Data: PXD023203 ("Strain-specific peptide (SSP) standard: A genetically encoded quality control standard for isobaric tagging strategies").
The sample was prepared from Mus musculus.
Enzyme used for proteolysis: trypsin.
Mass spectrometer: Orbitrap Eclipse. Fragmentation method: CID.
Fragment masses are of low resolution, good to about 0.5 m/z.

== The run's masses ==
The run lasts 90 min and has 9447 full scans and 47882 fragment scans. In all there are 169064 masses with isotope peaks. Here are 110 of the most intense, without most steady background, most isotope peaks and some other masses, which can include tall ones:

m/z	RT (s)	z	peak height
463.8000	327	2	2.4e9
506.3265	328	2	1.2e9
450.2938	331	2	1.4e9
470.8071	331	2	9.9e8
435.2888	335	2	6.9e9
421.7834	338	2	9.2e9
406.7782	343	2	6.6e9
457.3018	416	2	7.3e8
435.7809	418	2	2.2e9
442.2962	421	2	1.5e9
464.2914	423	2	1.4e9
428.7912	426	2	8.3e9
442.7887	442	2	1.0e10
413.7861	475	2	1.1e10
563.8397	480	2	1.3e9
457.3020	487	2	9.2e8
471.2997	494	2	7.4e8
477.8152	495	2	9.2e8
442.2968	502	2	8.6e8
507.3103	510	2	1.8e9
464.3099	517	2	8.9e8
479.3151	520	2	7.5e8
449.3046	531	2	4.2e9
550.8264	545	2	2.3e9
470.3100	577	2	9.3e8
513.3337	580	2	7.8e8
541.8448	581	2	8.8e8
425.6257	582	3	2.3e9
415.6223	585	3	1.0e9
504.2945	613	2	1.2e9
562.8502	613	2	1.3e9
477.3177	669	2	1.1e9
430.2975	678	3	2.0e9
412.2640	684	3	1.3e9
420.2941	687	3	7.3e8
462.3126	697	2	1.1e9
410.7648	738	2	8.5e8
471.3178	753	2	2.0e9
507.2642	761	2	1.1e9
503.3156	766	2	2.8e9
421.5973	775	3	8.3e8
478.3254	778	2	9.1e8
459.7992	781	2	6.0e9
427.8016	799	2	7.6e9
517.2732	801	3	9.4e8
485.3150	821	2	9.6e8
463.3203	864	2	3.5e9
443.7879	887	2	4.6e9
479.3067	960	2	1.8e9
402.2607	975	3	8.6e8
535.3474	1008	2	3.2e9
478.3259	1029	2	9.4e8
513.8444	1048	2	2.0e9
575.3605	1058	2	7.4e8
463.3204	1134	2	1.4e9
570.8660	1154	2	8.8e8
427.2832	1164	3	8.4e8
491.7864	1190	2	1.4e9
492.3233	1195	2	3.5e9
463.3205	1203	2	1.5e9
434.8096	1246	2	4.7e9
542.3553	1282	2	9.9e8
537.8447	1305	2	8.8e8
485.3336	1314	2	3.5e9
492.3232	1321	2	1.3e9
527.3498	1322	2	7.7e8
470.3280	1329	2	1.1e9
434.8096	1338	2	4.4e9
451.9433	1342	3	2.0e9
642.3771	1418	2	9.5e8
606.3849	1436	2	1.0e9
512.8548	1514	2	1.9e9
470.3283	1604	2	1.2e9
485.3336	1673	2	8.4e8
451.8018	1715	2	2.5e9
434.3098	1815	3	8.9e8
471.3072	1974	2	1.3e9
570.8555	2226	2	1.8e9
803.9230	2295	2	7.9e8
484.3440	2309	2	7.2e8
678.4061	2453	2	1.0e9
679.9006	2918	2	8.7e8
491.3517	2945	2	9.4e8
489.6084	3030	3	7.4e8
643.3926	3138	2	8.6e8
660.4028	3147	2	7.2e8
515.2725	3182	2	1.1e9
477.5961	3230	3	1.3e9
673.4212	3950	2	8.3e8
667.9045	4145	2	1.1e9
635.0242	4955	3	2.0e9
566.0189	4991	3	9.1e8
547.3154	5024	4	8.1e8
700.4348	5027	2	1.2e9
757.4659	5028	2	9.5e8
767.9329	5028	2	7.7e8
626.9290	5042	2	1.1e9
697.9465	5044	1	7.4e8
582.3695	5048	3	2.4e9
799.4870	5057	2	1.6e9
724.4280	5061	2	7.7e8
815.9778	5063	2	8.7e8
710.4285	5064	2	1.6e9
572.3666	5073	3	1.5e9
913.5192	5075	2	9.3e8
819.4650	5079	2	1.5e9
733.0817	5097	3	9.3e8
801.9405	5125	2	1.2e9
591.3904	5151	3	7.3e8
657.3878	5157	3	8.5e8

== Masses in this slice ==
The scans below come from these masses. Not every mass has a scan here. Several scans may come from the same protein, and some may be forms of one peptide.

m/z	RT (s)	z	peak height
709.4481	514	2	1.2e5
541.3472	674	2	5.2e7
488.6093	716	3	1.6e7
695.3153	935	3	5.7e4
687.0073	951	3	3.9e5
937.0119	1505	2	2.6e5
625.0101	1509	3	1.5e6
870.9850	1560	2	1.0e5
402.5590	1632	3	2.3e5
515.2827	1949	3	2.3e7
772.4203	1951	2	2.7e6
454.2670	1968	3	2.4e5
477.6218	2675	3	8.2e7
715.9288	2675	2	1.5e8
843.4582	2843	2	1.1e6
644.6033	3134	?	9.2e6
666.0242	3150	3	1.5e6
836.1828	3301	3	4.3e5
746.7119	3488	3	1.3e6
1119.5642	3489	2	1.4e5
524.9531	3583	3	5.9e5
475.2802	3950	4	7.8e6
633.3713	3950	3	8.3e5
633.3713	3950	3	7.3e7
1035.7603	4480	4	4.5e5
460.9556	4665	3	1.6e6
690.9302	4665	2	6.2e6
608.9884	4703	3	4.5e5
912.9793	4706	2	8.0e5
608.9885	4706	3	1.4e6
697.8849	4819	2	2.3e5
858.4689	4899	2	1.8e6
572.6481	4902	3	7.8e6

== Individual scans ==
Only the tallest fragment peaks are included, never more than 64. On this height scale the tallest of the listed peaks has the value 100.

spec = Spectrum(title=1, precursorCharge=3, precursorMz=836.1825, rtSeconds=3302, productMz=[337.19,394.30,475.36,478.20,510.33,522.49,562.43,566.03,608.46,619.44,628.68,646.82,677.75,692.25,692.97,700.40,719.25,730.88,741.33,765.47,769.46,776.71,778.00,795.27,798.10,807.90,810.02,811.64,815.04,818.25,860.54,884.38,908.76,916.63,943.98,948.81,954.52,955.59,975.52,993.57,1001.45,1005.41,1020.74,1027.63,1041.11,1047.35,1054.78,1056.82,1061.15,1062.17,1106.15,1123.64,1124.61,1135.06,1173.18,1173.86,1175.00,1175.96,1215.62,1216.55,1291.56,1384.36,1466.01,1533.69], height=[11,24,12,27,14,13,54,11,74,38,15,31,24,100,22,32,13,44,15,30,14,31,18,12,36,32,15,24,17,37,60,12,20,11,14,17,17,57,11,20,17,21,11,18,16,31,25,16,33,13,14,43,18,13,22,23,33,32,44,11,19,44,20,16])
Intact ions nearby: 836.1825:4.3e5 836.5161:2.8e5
Proposed peptides:
1. (+304.21)-K(+304.21)PAAAPAPAPAPAPAPAK(+304.21), probability 0.99
Peaks accounted for:
692.25,b9 2+
608.46,b7 2+
860.54,b13 2+
955.59,y7
562.43,y9 2+
730.88,y13 2+
1215.62,b7
1123.64,y9
619.44,y3
646.82,y11 2+
776.71,b11 2+
478.20,y7 2+
394.30,y5 2+
993.57,b16 2+
1291.56,y11
1124.61,y9 isotope
741.33,b10 2+
769.46,y5-H2O
522.49,y2
1216.55,b7 isotope

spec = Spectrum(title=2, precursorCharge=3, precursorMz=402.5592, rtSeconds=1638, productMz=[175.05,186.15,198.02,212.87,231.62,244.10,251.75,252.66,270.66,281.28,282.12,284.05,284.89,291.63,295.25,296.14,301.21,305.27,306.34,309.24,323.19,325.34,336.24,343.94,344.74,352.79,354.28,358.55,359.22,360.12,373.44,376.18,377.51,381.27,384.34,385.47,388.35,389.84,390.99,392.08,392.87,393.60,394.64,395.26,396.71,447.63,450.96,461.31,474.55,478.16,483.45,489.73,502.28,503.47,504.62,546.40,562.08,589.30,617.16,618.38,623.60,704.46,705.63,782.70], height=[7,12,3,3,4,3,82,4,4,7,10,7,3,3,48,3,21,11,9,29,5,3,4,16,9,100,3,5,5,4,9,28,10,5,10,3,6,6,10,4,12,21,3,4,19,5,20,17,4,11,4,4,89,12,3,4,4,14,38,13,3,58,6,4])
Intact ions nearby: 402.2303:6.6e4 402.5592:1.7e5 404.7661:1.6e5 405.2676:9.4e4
Proposed peptides:
1. (+304.21)-VGQDPVMR, probability 0.95
Peaks accounted for:
352.79,b4 2+
502.28,y4
251.75,y4 2+
704.46,b4
295.25,b3 2+
617.16,y5
309.24,y5 2+
376.18,a1
450.96,b6 2+
396.71,precursor-H2O 3+
461.31,b2
343.94,b4-H2O 2+
589.30,b3
503.47,y4 isotope
373.44,y6 2+
175.05,y1
705.63,b4 isotope

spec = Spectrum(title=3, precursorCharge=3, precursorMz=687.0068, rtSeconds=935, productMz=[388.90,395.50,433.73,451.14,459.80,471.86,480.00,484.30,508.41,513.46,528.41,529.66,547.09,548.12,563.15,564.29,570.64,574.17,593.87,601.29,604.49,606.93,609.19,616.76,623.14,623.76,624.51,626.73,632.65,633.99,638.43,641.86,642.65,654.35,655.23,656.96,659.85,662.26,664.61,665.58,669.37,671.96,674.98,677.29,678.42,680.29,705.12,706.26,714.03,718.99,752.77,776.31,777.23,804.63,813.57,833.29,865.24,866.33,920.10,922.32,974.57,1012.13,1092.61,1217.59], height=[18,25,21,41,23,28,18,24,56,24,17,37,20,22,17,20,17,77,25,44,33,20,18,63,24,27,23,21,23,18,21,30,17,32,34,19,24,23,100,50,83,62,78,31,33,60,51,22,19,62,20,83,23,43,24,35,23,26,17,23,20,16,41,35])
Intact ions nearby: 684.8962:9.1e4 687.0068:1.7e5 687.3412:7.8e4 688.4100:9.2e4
Proposed peptides:
1. (+304.21)-EEAAAGSGS(+27.99)TGEGDGK(+304.21), probability 0.55
2. (+304.21)-EEAAAGS(+27.99)GSTGEGDGK(+304.21), probability 0.30
3. other, probability 0.15
These differ only in where the modification sits.
Fragments explained for the leading candidate:
776.31,b5 or b14 2+
616.76,b11-H2O 2+
718.99,b13 2+
680.29,y4
508.41,y2
705.12,b4
804.63,b15 2+
451.14,y1
1092.61,b9
833.29,b6
866.33,y6
484.30,y7 2+
813.57,y15 2+
623.14,y3
662.26,y4-H2O
706.26,b4 isotope
433.73,y6 2+
547.09,b9 2+
563.15,b2
570.64,y9 2+

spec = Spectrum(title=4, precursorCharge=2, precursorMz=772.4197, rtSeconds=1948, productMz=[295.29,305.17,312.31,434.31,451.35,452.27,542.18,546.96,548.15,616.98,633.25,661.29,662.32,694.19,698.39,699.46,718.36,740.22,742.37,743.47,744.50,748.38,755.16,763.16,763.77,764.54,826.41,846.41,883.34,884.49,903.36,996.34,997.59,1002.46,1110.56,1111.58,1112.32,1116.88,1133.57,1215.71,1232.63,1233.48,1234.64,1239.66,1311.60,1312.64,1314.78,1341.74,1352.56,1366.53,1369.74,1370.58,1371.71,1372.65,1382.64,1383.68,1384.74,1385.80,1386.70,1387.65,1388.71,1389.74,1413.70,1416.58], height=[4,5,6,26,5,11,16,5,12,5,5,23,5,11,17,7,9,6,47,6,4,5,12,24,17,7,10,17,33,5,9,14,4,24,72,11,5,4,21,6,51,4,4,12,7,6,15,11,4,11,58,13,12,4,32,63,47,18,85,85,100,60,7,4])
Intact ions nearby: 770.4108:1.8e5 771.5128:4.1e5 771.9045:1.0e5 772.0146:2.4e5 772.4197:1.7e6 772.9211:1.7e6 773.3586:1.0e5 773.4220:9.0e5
Proposed peptides:
1. (+304.21)-ENLGQGVMVHR, probability 0.99
Peaks accounted for:
1110.56,y10
1369.74,b10
1232.63,b9
883.34,y8
434.31,b1
1002.46,b7
763.16,precursor-H2O 2+
661.29,b3
1133.57,b8
698.39,y6
846.41,b5
542.18,y4
996.34,y9
1370.58,b10 isotope
548.15,b2
1111.58,y10 isotope
1341.74,a10
826.41,y7
903.36,b6
718.36,b4
699.46,y6 isotope
312.31,y2
1215.71,b9-NH3
633.25,a3
662.32,b3 isotope
884.49,y8 isotope
1233.48,b9 isotope
1352.56,b10-NH3

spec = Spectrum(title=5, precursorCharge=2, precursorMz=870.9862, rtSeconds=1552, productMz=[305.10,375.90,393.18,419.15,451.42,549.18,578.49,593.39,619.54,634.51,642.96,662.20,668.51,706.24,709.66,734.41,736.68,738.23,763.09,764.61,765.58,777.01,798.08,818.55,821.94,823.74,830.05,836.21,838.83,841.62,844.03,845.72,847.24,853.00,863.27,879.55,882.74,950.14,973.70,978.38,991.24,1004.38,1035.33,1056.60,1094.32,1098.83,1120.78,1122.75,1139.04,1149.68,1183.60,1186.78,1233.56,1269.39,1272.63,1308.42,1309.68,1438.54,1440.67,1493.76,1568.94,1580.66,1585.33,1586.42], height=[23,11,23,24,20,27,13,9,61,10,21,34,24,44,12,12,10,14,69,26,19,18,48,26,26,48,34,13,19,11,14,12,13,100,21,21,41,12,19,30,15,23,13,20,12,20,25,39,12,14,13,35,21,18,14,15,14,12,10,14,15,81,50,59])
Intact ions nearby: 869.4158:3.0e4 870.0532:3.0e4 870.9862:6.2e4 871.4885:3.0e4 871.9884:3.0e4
Proposed peptides:
1. (+304.21)-NTTEEVGSPAK(+304.21), probability 0.98
Peaks accounted for:
763.09,y5
619.54,y3
706.24,y4
662.20,y10 2+
978.38,b6
419.15,b1
451.42,y1
991.24,y7
1272.63,b10-H2O
1035.33,b7
593.39,a3

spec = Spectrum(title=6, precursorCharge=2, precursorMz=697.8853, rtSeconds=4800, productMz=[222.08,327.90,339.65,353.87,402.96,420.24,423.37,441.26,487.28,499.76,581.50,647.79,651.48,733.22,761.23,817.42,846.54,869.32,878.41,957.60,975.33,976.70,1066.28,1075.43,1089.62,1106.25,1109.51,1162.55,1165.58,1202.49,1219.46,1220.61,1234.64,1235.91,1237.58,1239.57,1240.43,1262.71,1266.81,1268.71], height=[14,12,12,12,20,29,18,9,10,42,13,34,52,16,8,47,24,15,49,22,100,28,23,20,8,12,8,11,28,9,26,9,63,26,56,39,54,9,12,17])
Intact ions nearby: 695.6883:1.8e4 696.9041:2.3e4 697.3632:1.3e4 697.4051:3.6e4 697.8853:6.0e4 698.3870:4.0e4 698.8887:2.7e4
Proposed peptides:
1. (+304.21)-DLTVLEMNR, probability 0.99
Peaks accounted for:
975.33,y8
420.24,b1 or y3
846.54,b5
957.60,b6-H2O or y8-H2O
402.96,y3-NH3
733.22,b4
1202.49,b8-H2O
761.23,y6

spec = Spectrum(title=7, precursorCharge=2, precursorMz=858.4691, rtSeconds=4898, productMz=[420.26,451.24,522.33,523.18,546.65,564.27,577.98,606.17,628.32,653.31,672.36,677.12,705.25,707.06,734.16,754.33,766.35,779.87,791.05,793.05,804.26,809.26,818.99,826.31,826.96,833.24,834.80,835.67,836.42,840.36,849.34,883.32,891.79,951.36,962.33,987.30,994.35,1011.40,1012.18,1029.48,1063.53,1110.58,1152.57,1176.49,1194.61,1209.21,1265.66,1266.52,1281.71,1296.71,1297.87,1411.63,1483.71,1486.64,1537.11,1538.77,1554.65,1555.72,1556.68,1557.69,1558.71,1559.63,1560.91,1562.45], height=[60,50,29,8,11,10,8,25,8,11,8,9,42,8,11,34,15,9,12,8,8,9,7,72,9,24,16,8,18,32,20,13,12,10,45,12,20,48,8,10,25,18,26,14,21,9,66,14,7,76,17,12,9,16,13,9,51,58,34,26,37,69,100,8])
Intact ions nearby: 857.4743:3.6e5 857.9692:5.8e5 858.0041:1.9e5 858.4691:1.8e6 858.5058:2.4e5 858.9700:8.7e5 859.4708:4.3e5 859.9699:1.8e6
Proposed peptides:
1. (+304.21)-DWVQETMAK(+304.21), probability 0.99
Peaks accounted for:
1296.71,y8
1265.66,b8
420.26,b1
451.24,y1
1011.40,y6
962.33,b5
705.25,b3
754.33,y4
522.33,y2
1063.53,b6
606.17,b2
833.24,b4
1194.61,b7
994.35,y6-NH3
849.34,precursor-H2O 2+
1110.58,y7
1297.87,y8 isotope
1176.49,b7-H2O
1266.52,b8 isotope
883.32,y5
653.31,y3
677.12,a3
523.18,y2 isotope

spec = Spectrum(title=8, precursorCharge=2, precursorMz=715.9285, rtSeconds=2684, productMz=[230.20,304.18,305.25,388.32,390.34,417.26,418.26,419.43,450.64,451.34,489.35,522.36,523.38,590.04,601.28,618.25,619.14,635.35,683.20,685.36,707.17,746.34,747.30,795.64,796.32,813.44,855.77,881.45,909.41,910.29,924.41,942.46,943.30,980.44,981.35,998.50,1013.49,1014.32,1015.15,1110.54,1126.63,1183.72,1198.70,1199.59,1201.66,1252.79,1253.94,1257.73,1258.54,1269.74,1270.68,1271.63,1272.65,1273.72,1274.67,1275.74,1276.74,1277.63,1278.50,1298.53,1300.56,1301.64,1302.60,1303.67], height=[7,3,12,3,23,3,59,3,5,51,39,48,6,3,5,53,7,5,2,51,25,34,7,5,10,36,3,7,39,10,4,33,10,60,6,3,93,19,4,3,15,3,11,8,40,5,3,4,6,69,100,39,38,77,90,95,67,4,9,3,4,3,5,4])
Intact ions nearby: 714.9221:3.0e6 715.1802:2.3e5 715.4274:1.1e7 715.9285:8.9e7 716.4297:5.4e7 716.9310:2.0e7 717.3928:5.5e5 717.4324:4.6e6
Proposed peptides:
1. (+304.21)-LAEQYAK(+304.21), probability 0.99
Peaks accounted for:
1013.49,y6
980.44,b6
418.26,b1
618.25,b3
451.34,y1
685.36,y3
522.36,y2
489.35,b2
909.41,b5
813.44,y4
746.34,b4
942.46,y5
707.17,precursor-H2O 2+
390.34,a1
1014.32,y6 isotope
796.32,y4-NH3
943.30,y5 isotope
910.29,b5 isotope
619.14,b3 isotope
881.45,a5
747.30,b4 isotope
981.35,b6 isotope
523.38,y2 isotope
601.28,b3-NH3
924.41,y5-H2O
419.43,b1 isotope

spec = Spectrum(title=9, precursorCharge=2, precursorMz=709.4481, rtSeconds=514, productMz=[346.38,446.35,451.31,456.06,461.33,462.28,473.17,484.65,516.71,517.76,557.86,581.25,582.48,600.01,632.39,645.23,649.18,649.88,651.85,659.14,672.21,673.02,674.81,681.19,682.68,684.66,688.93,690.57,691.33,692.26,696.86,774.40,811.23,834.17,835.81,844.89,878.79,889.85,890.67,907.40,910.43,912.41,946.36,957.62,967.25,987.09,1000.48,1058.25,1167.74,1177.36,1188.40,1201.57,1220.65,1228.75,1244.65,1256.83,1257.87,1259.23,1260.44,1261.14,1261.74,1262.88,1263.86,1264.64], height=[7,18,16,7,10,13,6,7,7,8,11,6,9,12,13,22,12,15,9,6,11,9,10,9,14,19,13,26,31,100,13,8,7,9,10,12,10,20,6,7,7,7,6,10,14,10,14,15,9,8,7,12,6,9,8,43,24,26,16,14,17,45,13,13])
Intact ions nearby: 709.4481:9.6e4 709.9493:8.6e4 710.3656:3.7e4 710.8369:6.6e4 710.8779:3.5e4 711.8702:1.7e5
Proposed peptides:
1. (+304.21)-RLQAHGK(+304.21), probability 0.90
Peaks accounted for:
645.23,y3
451.31,y1
461.33,b1
957.62,y6
910.43,b5

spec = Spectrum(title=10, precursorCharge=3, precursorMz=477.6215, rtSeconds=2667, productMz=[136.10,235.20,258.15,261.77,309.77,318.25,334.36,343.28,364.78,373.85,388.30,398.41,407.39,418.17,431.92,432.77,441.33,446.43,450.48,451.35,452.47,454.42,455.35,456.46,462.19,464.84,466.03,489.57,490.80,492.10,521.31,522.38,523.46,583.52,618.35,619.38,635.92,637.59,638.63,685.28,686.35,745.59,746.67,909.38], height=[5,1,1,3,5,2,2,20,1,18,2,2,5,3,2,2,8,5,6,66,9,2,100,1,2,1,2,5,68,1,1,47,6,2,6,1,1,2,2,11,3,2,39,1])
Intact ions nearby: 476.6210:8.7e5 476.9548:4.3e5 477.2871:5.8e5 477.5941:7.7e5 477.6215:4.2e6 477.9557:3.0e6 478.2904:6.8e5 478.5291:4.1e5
Same neutral mass as scan 8, at another charge and at about the same time. Shared peaks include that scan's b1, b2, b3, b4, y1, y2 and y3.
Proposed peptides:
1. (+304.21)-LAEQYAK(+304.21), probability 0.99
Peaks accounted for:
455.35,b5 2+
490.80,b6 2+
451.35,y1
522.38,y2
746.67,b4
343.28,y3 2+
373.85,b4 2+
685.28,y3
452.47,y1 isotope
618.35,b3
523.46,y2 isotope
407.39,y4 2+
489.57,b2
446.43,b5-H2O 2+
136.10,immonium Y
418.17,b1
261.77,y2 2+
686.35,y3 isotope
619.38,b3 isotope

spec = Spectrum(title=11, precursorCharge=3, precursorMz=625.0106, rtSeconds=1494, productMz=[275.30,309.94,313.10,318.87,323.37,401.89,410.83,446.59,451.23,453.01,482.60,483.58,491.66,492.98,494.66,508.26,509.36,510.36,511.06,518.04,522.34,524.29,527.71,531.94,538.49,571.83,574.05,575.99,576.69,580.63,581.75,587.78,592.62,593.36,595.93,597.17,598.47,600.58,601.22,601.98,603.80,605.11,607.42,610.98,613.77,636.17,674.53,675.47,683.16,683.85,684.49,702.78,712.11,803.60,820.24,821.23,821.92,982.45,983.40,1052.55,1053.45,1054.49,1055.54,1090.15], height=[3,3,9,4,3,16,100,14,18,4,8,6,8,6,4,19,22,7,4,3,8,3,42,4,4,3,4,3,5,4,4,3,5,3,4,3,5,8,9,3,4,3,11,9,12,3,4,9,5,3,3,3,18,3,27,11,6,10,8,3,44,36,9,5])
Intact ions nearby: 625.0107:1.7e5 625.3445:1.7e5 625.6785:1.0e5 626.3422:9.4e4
Proposed peptides:
1. (+304.21)-SLSSSSEAPSQGK(+304.21), probability 0.99
Peaks accounted for:
410.83,y5 2+
1053.45,b8
527.71,b8 2+
1054.49,b8 isotope
508.26,y2
712.11,b12 2+
451.23,y1
446.59,y6 2+
982.45,b7
491.66,b7 2+

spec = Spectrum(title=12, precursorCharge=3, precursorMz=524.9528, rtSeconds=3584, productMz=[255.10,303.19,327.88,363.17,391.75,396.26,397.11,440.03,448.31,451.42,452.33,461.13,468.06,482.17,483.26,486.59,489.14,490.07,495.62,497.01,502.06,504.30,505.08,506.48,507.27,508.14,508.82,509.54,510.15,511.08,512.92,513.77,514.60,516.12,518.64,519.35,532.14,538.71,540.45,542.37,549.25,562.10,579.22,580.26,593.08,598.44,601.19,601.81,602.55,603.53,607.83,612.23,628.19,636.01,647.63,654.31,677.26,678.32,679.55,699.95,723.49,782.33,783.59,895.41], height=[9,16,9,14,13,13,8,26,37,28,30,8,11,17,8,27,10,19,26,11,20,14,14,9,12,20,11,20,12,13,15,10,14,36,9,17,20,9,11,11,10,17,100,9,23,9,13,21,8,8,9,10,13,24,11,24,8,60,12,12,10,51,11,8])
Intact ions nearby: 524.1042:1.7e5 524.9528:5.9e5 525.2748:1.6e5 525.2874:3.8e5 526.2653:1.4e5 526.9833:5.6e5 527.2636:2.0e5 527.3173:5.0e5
Proposed peptides:
1. (+304.21)-FPELGADVHQR, probability 0.99
Peaks accounted for:
678.32,b3
782.33,y7
448.31,y8 2+
452.33,b1
636.01,b9 2+
654.31,y5
303.19,y2
512.92,y9 2+
363.17,y6 2+
391.75,y7 2+
699.95,b10 2+
549.25,b2
327.88,y5 2+
895.41,y8

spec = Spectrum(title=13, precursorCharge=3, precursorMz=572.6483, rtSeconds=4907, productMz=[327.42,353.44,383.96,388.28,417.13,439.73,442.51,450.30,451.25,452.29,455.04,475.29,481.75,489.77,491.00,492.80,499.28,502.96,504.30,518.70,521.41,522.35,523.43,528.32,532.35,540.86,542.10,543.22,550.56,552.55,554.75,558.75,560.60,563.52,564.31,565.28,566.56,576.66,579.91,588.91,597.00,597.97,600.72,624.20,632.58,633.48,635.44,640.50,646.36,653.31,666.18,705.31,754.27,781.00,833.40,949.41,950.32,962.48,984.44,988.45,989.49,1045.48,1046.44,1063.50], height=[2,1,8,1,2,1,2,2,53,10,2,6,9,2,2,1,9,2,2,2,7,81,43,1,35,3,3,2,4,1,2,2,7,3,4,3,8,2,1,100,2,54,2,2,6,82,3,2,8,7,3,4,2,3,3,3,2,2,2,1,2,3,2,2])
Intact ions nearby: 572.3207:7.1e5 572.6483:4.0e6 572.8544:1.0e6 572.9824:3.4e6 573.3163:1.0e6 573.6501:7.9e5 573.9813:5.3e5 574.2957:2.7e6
Same neutral mass as scan 7, in a different charge state and at about the same time. The peaks in common include scan 7's b3, b4, y1, y2 and y3.
Proposed peptides:
1. (+304.21)-DWVQETMAK(+304.21), probability 0.99
Peaks accounted for:
588.91,b7-H2O 2+
633.48,b8 2+
522.35,y2
597.97,b7 2+
451.25,y1
532.35,b6 2+
452.29,y1 isotope
481.75,b5 2+
653.31,y3
705.31,b3
1045.48,b6-H2O
833.40,b4
442.51,y5 2+
504.30,y2-H2O
1046.44,b6-H2O isotope

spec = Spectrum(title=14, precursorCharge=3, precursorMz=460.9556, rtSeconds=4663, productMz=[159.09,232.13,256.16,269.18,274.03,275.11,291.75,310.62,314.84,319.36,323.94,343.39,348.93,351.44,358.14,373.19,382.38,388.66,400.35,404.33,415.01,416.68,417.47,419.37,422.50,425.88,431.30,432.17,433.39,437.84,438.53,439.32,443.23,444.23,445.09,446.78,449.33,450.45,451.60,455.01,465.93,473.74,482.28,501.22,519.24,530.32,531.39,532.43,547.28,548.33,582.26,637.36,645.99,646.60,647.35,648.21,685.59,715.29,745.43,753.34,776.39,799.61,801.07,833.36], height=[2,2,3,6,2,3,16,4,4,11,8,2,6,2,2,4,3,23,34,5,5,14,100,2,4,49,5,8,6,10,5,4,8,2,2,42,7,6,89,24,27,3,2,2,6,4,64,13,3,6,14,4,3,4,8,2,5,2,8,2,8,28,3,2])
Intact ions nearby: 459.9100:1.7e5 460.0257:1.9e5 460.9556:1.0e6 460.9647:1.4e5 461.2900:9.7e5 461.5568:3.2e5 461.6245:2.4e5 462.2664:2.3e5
Proposed peptides:
1. (+304.21)-ILPGNMK(+304.21), probability 0.99
Peaks accounted for:
451.60,y1
531.39,b2
425.88,y5 2+
400.35,b5 2+
799.61,b5
465.93,b6 2+
455.01,precursor-H2O 3+
291.75,y2 2+
582.26,y2
532.43,b2 isotope
685.59,b4
482.28,y6 2+

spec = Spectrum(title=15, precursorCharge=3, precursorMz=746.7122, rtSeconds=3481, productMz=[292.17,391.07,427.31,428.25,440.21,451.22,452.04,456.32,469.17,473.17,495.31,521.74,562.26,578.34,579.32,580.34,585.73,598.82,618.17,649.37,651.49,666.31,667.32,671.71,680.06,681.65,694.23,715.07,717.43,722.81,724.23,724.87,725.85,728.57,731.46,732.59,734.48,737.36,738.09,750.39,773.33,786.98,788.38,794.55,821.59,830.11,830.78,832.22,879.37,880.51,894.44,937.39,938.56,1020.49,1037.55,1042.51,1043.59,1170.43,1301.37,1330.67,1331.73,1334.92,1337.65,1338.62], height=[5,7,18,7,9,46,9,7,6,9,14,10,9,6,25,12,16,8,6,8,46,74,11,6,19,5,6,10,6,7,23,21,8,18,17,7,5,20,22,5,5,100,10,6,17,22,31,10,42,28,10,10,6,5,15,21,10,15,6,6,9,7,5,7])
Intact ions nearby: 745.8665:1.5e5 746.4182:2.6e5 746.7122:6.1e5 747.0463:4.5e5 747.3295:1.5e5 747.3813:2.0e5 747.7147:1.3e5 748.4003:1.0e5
Proposed peptides:
1. (+304.21)-SGDSEVYQMGDVSQK(+304.21), probability 0.99
Peaks accounted for:
786.98,b12 2+
666.31,y3
651.49,b9 2+
451.22,y1
879.37,b6
830.78,b13 2+
579.32,y2
1042.51,b7
737.36,b11 2+
680.06,b10 2+ or y9 2+
821.59,b13-H2O 2+
585.73,b8 2+
1170.43,b8
580.34,y2 isotope
667.32,y3 isotope
937.39,y6
1043.59,b7 isotope
521.74,b7 2+
894.44,b14 2+
562.26,y2-NH3
452.04,y1 isotope
649.37,y3-NH3
598.82,y8 2+
1301.37,b9
938.56,y6 isotope
794.55,y11 2+
469.17,y6 2+

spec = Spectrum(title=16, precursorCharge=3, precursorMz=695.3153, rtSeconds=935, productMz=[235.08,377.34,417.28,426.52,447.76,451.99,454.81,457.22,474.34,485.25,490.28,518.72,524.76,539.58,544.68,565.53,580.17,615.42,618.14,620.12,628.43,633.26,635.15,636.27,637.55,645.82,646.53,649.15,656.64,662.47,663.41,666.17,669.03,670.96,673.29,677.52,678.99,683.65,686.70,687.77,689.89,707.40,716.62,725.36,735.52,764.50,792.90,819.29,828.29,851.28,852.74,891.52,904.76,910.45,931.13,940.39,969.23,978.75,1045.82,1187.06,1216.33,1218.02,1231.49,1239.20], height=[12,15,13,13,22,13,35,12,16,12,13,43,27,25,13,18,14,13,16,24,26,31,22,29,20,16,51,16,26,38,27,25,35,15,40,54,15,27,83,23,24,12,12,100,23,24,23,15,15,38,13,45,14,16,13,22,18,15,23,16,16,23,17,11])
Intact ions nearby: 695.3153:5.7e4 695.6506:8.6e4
Proposed peptides:
1. (+304.21)-DEAGSSGAGDNLADEDTR, probability 0.85
2. other, probability 0.15
Peaks accounted for:
725.36,b13 2+
677.52,b4
518.72,b9 2+
851.28,b6
454.81,b7 2+
633.26,b11 2+
524.76,y9 2+
764.50,b5
689.89,b12 2+
635.15,y5
618.14,y5-NH3
819.29,y7
904.76,b16 2+

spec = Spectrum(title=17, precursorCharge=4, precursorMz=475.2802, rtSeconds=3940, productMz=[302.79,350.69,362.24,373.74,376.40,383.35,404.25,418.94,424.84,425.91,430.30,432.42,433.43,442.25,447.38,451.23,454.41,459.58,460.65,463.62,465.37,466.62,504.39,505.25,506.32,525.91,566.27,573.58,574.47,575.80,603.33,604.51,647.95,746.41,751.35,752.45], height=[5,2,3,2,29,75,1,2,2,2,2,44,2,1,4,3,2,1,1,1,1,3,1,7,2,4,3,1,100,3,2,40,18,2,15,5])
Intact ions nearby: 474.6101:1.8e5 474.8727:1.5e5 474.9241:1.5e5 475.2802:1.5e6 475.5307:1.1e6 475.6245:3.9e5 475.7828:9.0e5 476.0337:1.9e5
Proposed peptides:
1. (+304.21)-SLVFPEAENRK(+304.21), probability 0.99
Peaks accounted for:
574.47,y7 2+
383.35,y7 3+
432.42,y8 3+
604.51,b3
376.40,b4 2+
647.95,y8 2+
751.35,b4
505.25,b2
752.45,b4 isotope
525.91,y6 2+
451.23,y1
424.84,b5 2+
506.32,b2 isotope

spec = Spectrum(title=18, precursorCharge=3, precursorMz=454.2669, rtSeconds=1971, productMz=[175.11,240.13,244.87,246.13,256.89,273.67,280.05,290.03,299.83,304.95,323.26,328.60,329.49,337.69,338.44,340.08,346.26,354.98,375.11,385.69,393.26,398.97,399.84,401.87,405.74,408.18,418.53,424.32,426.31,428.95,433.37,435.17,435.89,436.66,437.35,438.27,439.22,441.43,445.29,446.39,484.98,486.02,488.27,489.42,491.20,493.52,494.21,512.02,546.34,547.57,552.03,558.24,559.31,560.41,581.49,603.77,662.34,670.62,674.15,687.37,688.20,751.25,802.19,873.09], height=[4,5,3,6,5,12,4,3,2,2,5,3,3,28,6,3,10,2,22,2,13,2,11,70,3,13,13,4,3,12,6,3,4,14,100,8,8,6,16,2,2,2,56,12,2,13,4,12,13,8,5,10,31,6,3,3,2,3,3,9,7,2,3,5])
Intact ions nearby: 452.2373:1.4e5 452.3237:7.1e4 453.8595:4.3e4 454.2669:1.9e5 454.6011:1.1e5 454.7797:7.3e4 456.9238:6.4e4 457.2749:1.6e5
Proposed peptides:
1. (+304.21)-LQQQALEAR, probability 0.99
Peaks accounted for:
437.35,b5 2+
401.87,b4 2+
488.27,y4
559.31,y5
337.69,b3 2+
375.11,y3
408.18,y7 2+
546.34,b2
273.67,b2 2+
489.42,y4 isotope
558.24,b7 2+
687.37,y6
246.13,y2
560.41,y5 isotope
175.11,y1

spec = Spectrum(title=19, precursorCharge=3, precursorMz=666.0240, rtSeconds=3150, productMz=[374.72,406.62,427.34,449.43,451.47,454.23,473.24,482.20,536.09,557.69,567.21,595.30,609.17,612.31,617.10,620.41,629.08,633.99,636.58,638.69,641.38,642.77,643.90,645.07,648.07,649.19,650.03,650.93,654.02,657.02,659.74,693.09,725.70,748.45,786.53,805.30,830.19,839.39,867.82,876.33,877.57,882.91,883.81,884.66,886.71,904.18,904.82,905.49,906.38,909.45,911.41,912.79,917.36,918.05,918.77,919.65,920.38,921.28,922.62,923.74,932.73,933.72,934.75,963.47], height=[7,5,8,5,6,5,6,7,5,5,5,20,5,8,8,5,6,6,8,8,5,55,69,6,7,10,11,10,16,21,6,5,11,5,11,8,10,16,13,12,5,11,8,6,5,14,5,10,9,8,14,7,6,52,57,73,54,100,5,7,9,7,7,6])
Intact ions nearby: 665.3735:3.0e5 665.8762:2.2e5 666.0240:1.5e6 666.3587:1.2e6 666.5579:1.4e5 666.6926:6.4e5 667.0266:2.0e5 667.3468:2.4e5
Proposed peptides:
1. (+304.21)-GSYLGGYSAGR(+28.03)GIYSR, probability 0.40
2. other, probability 0.60
Peaks accounted for:
595.30,y5
839.39,b6
911.41,b15 2+
867.82,b14 2+
786.53,b13 2+
636.58,y12 2+
612.31,b3
454.23,y8 2+

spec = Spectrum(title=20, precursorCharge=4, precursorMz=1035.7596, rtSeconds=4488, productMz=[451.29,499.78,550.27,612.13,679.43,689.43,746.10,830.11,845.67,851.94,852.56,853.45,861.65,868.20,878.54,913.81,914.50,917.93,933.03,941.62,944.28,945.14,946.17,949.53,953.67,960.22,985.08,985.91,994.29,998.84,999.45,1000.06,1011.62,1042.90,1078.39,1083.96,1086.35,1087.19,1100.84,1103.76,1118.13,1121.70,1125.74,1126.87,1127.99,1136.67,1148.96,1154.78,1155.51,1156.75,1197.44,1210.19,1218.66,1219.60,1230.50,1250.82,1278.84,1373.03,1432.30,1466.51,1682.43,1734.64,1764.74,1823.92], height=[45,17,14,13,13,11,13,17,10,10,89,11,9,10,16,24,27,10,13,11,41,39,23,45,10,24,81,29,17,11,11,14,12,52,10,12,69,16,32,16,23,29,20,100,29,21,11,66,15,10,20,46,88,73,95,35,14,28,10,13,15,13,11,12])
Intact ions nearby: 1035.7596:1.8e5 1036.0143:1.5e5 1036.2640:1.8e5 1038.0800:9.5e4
Proposed peptides:
1. (+304.21)-EEAQAGEQDLNHEAAADPAPSPPNDFQNNVQVK(+304.21) with an M+1 precursor, probability 0.55
2. (+304.21)-EEAQAGEQDLNHEAAADPAPSPPNDFQNNVQ(+0.98)VK(+304.21), probability 0.05
3. (+304.21)-EEAQAGEQDLNHEAAADPAPSPPN(+0.98)DFQNNVQVK(+304.21), probability 0.05
4. (+304.21)-EEAQAGEQDLN(+0.98)HEAAADPAPSPPNDFQNNVQVK(+304.21), probability 0.05
5. other, probability 0.30
Fragments explained for the leading candidate:
1126.87,b19 2+ or y29 3+
852.56,y12 2+
1218.66,b21 2+
985.08,b16 2+
1086.35,y17 2+
1042.90,b17 2+
949.53,b15 2+
451.29,y1
1121.70,y18 2+
1373.03,b24 2+
913.81,b14 2+
550.27,y2
1083.96,y27 3+

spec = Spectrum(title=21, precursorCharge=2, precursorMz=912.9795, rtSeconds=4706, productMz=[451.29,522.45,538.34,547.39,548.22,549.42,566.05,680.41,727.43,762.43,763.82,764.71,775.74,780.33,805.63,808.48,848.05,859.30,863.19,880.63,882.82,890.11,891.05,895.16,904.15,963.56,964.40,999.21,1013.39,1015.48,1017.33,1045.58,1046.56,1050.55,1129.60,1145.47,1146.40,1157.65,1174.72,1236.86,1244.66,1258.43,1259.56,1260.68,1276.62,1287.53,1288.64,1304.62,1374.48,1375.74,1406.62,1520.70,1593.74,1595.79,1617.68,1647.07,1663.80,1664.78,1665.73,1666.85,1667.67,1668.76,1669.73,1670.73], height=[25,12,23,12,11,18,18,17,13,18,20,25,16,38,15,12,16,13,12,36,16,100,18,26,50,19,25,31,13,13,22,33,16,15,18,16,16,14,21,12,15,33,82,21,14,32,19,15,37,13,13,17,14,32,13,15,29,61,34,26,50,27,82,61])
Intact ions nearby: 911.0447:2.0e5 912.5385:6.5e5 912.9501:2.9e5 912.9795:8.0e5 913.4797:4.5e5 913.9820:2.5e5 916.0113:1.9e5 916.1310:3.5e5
Proposed peptides:
1. (+304.21)-S(+27.99)EFYADEISK(+304.21), probability 0.85
2. other, probability 0.15
Peaks accounted for:
904.15,precursor-H2O 2+
780.33,y4
1374.48,b9
1045.58,b6
1287.53,b8
451.29,y1
538.34,y2
1288.64,b8 isotope
549.42,b2
762.43,y4-H2O
1129.60,y7
1046.56,b6 isotope
1276.62,y8
859.30,b4

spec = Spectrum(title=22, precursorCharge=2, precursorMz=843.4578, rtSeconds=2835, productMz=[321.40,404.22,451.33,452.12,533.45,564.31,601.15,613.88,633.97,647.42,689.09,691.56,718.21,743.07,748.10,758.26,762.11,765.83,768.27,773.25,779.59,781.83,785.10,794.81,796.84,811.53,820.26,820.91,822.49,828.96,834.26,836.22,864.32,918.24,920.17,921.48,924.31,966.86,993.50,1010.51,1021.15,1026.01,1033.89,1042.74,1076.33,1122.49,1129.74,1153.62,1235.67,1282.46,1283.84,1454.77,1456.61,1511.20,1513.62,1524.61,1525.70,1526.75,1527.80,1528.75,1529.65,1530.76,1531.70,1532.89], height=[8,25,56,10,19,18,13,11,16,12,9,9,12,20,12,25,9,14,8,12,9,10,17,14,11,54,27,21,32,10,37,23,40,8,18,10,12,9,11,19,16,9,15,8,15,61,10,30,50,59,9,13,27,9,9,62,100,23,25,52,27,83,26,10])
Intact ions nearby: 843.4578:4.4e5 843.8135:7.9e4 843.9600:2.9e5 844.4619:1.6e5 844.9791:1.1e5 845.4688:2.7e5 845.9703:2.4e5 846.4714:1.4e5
Proposed peptides:
1. (+304.21)-VETS(+27.99)DEEIK(+304.21), probability 0.75
2. (+304.21)-VET(+27.99)SDEEIK(+304.21), probability 0.15
These differ only in where the modification sits.
Fragments explained for the leading candidate:
1122.49,b7
1282.46,y8
451.33,y1
1235.67,b8
864.32,b5
834.26,precursor-H2O 2+
822.49,y4
1153.62,y7
404.22,b1
533.45,b2
564.31,y2
993.50,b6

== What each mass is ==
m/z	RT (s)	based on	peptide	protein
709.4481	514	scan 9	(+304.21)-RLQAHGK(+304.21)	Acot2 (or a close relative)
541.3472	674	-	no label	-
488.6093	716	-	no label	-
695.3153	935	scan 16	(+304.21)-DEAGSSGAGDNLADEDTR	Fam83h
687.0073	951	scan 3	(+304.21)-EEAAAGSGS(+27.99)TGEGDGK(+304.21) (site uncertain)	Psmd3
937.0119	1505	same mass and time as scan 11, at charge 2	(+304.21)-SLSSSSEAPSQGK(+304.21)	Eci2 (or a close relative)
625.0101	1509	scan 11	(+304.21)-SLSSSSEAPSQGK(+304.21)	Eci2 (or a close relative)
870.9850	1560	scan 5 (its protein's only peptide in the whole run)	(+304.21)-NTTEEVGSPAK(+304.21)	Tut7 (rests on one peptide)
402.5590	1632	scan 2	(+304.21)-VGQDPVMR	Ssbp1
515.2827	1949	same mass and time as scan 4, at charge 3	(+304.21)-ENLGQGVMVHR	Ephx1
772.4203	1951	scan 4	(+304.21)-ENLGQGVMVHR	Ephx1
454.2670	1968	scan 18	(+304.21)-LQQQALEAR	Gadd45gip1
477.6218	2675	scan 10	(+304.21)-LAEQYAK(+304.21)	Otc
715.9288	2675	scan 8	(+304.21)-LAEQYAK(+304.21)	Otc
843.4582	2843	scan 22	(+304.21)-VETS(+27.99)DEEIK(+304.21) (site uncertain)	Ephx1
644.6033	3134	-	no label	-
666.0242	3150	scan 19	(+304.21)-GSYLGGYSAGR(+28.03)GIYSR (only a guess)	Rbm47, if the peptide is right
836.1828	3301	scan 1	(+304.21)-K(+304.21)PAAAPAPAPAPAPAPAK(+304.21)	Myl1
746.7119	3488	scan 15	(+304.21)-SGDSEVYQMGDVSQK(+304.21)	Ssbp1
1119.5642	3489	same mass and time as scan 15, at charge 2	(+304.21)-SGDSEVYQMGDVSQK(+304.21)	Ssbp1
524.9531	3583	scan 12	(+304.21)-FPELGADVHQR	Fam83h
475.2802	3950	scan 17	(+304.21)-SLVFPEAENRK(+304.21)	Otc
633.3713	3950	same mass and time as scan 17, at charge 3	(+304.21)-SLVFPEAENRK(+304.21)	Otc
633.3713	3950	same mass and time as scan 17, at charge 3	(+304.21)-SLVFPEAENRK(+304.21)	Otc
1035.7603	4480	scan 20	(+304.21)-EEAQAGEQDLNHEAAADPAPSPPNDFQNNVQVK(+304.21) with an M+1 precursor (uncertain)	Os9, if the peptide is right
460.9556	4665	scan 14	(+304.21)-ILPGNMK(+304.21)	Aars1
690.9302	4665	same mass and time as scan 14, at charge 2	(+304.21)-ILPGNMK(+304.21)	Aars1
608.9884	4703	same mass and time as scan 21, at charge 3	(+304.21)-S(+27.99)EFYADEISK(+304.21)	Acot2 (or a close relative)
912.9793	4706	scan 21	(+304.21)-S(+27.99)EFYADEISK(+304.21)	Acot2 (or a close relative)
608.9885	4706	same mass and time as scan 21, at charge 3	(+304.21)-S(+27.99)EFYADEISK(+304.21)	Acot2 (or a close relative)
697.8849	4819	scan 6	(+304.21)-DLTVLEMNR	Os9
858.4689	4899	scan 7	(+304.21)-DWVQETMAK(+304.21)	Hp
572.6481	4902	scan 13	(+304.21)-DWVQETMAK(+304.21)	Hp

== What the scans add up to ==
- Scans 2 and 15: 2 peptides of Single-stranded DNA-binding protein, mitochondrial (Ssbp1, Q9CYR0). These scans cover residues 39-46 and 67-81 of its 152 residues.
- Scans 4 and 22: 2 peptides of Epoxide hydrolase 1 (Ephx1, Q9D379). These scans cover residues 53-61 and 376-386 of its 455 residues.
- Scans 8, 10 and 17: 2 peptides of Ornithine transcarbamylase, mitochondrial (Otc, P11725). These scans cover residues 232-238 and 321-331 of its 354 residues.
- Scans 9 and 21: 2 peptides of Acyl-coenzyme A thioesterase 2, mitochondrial (Acot2, Q9QYR9). These scans cover residues 370-386 of its 453 residues. Each could also come from a close relative.
- Scans 12 and 16: 2 peptides of Protein FAM83H (Fam83h, Q148V8). These scans cover residues 496-506 and 1173-1190 of its 1209 residues.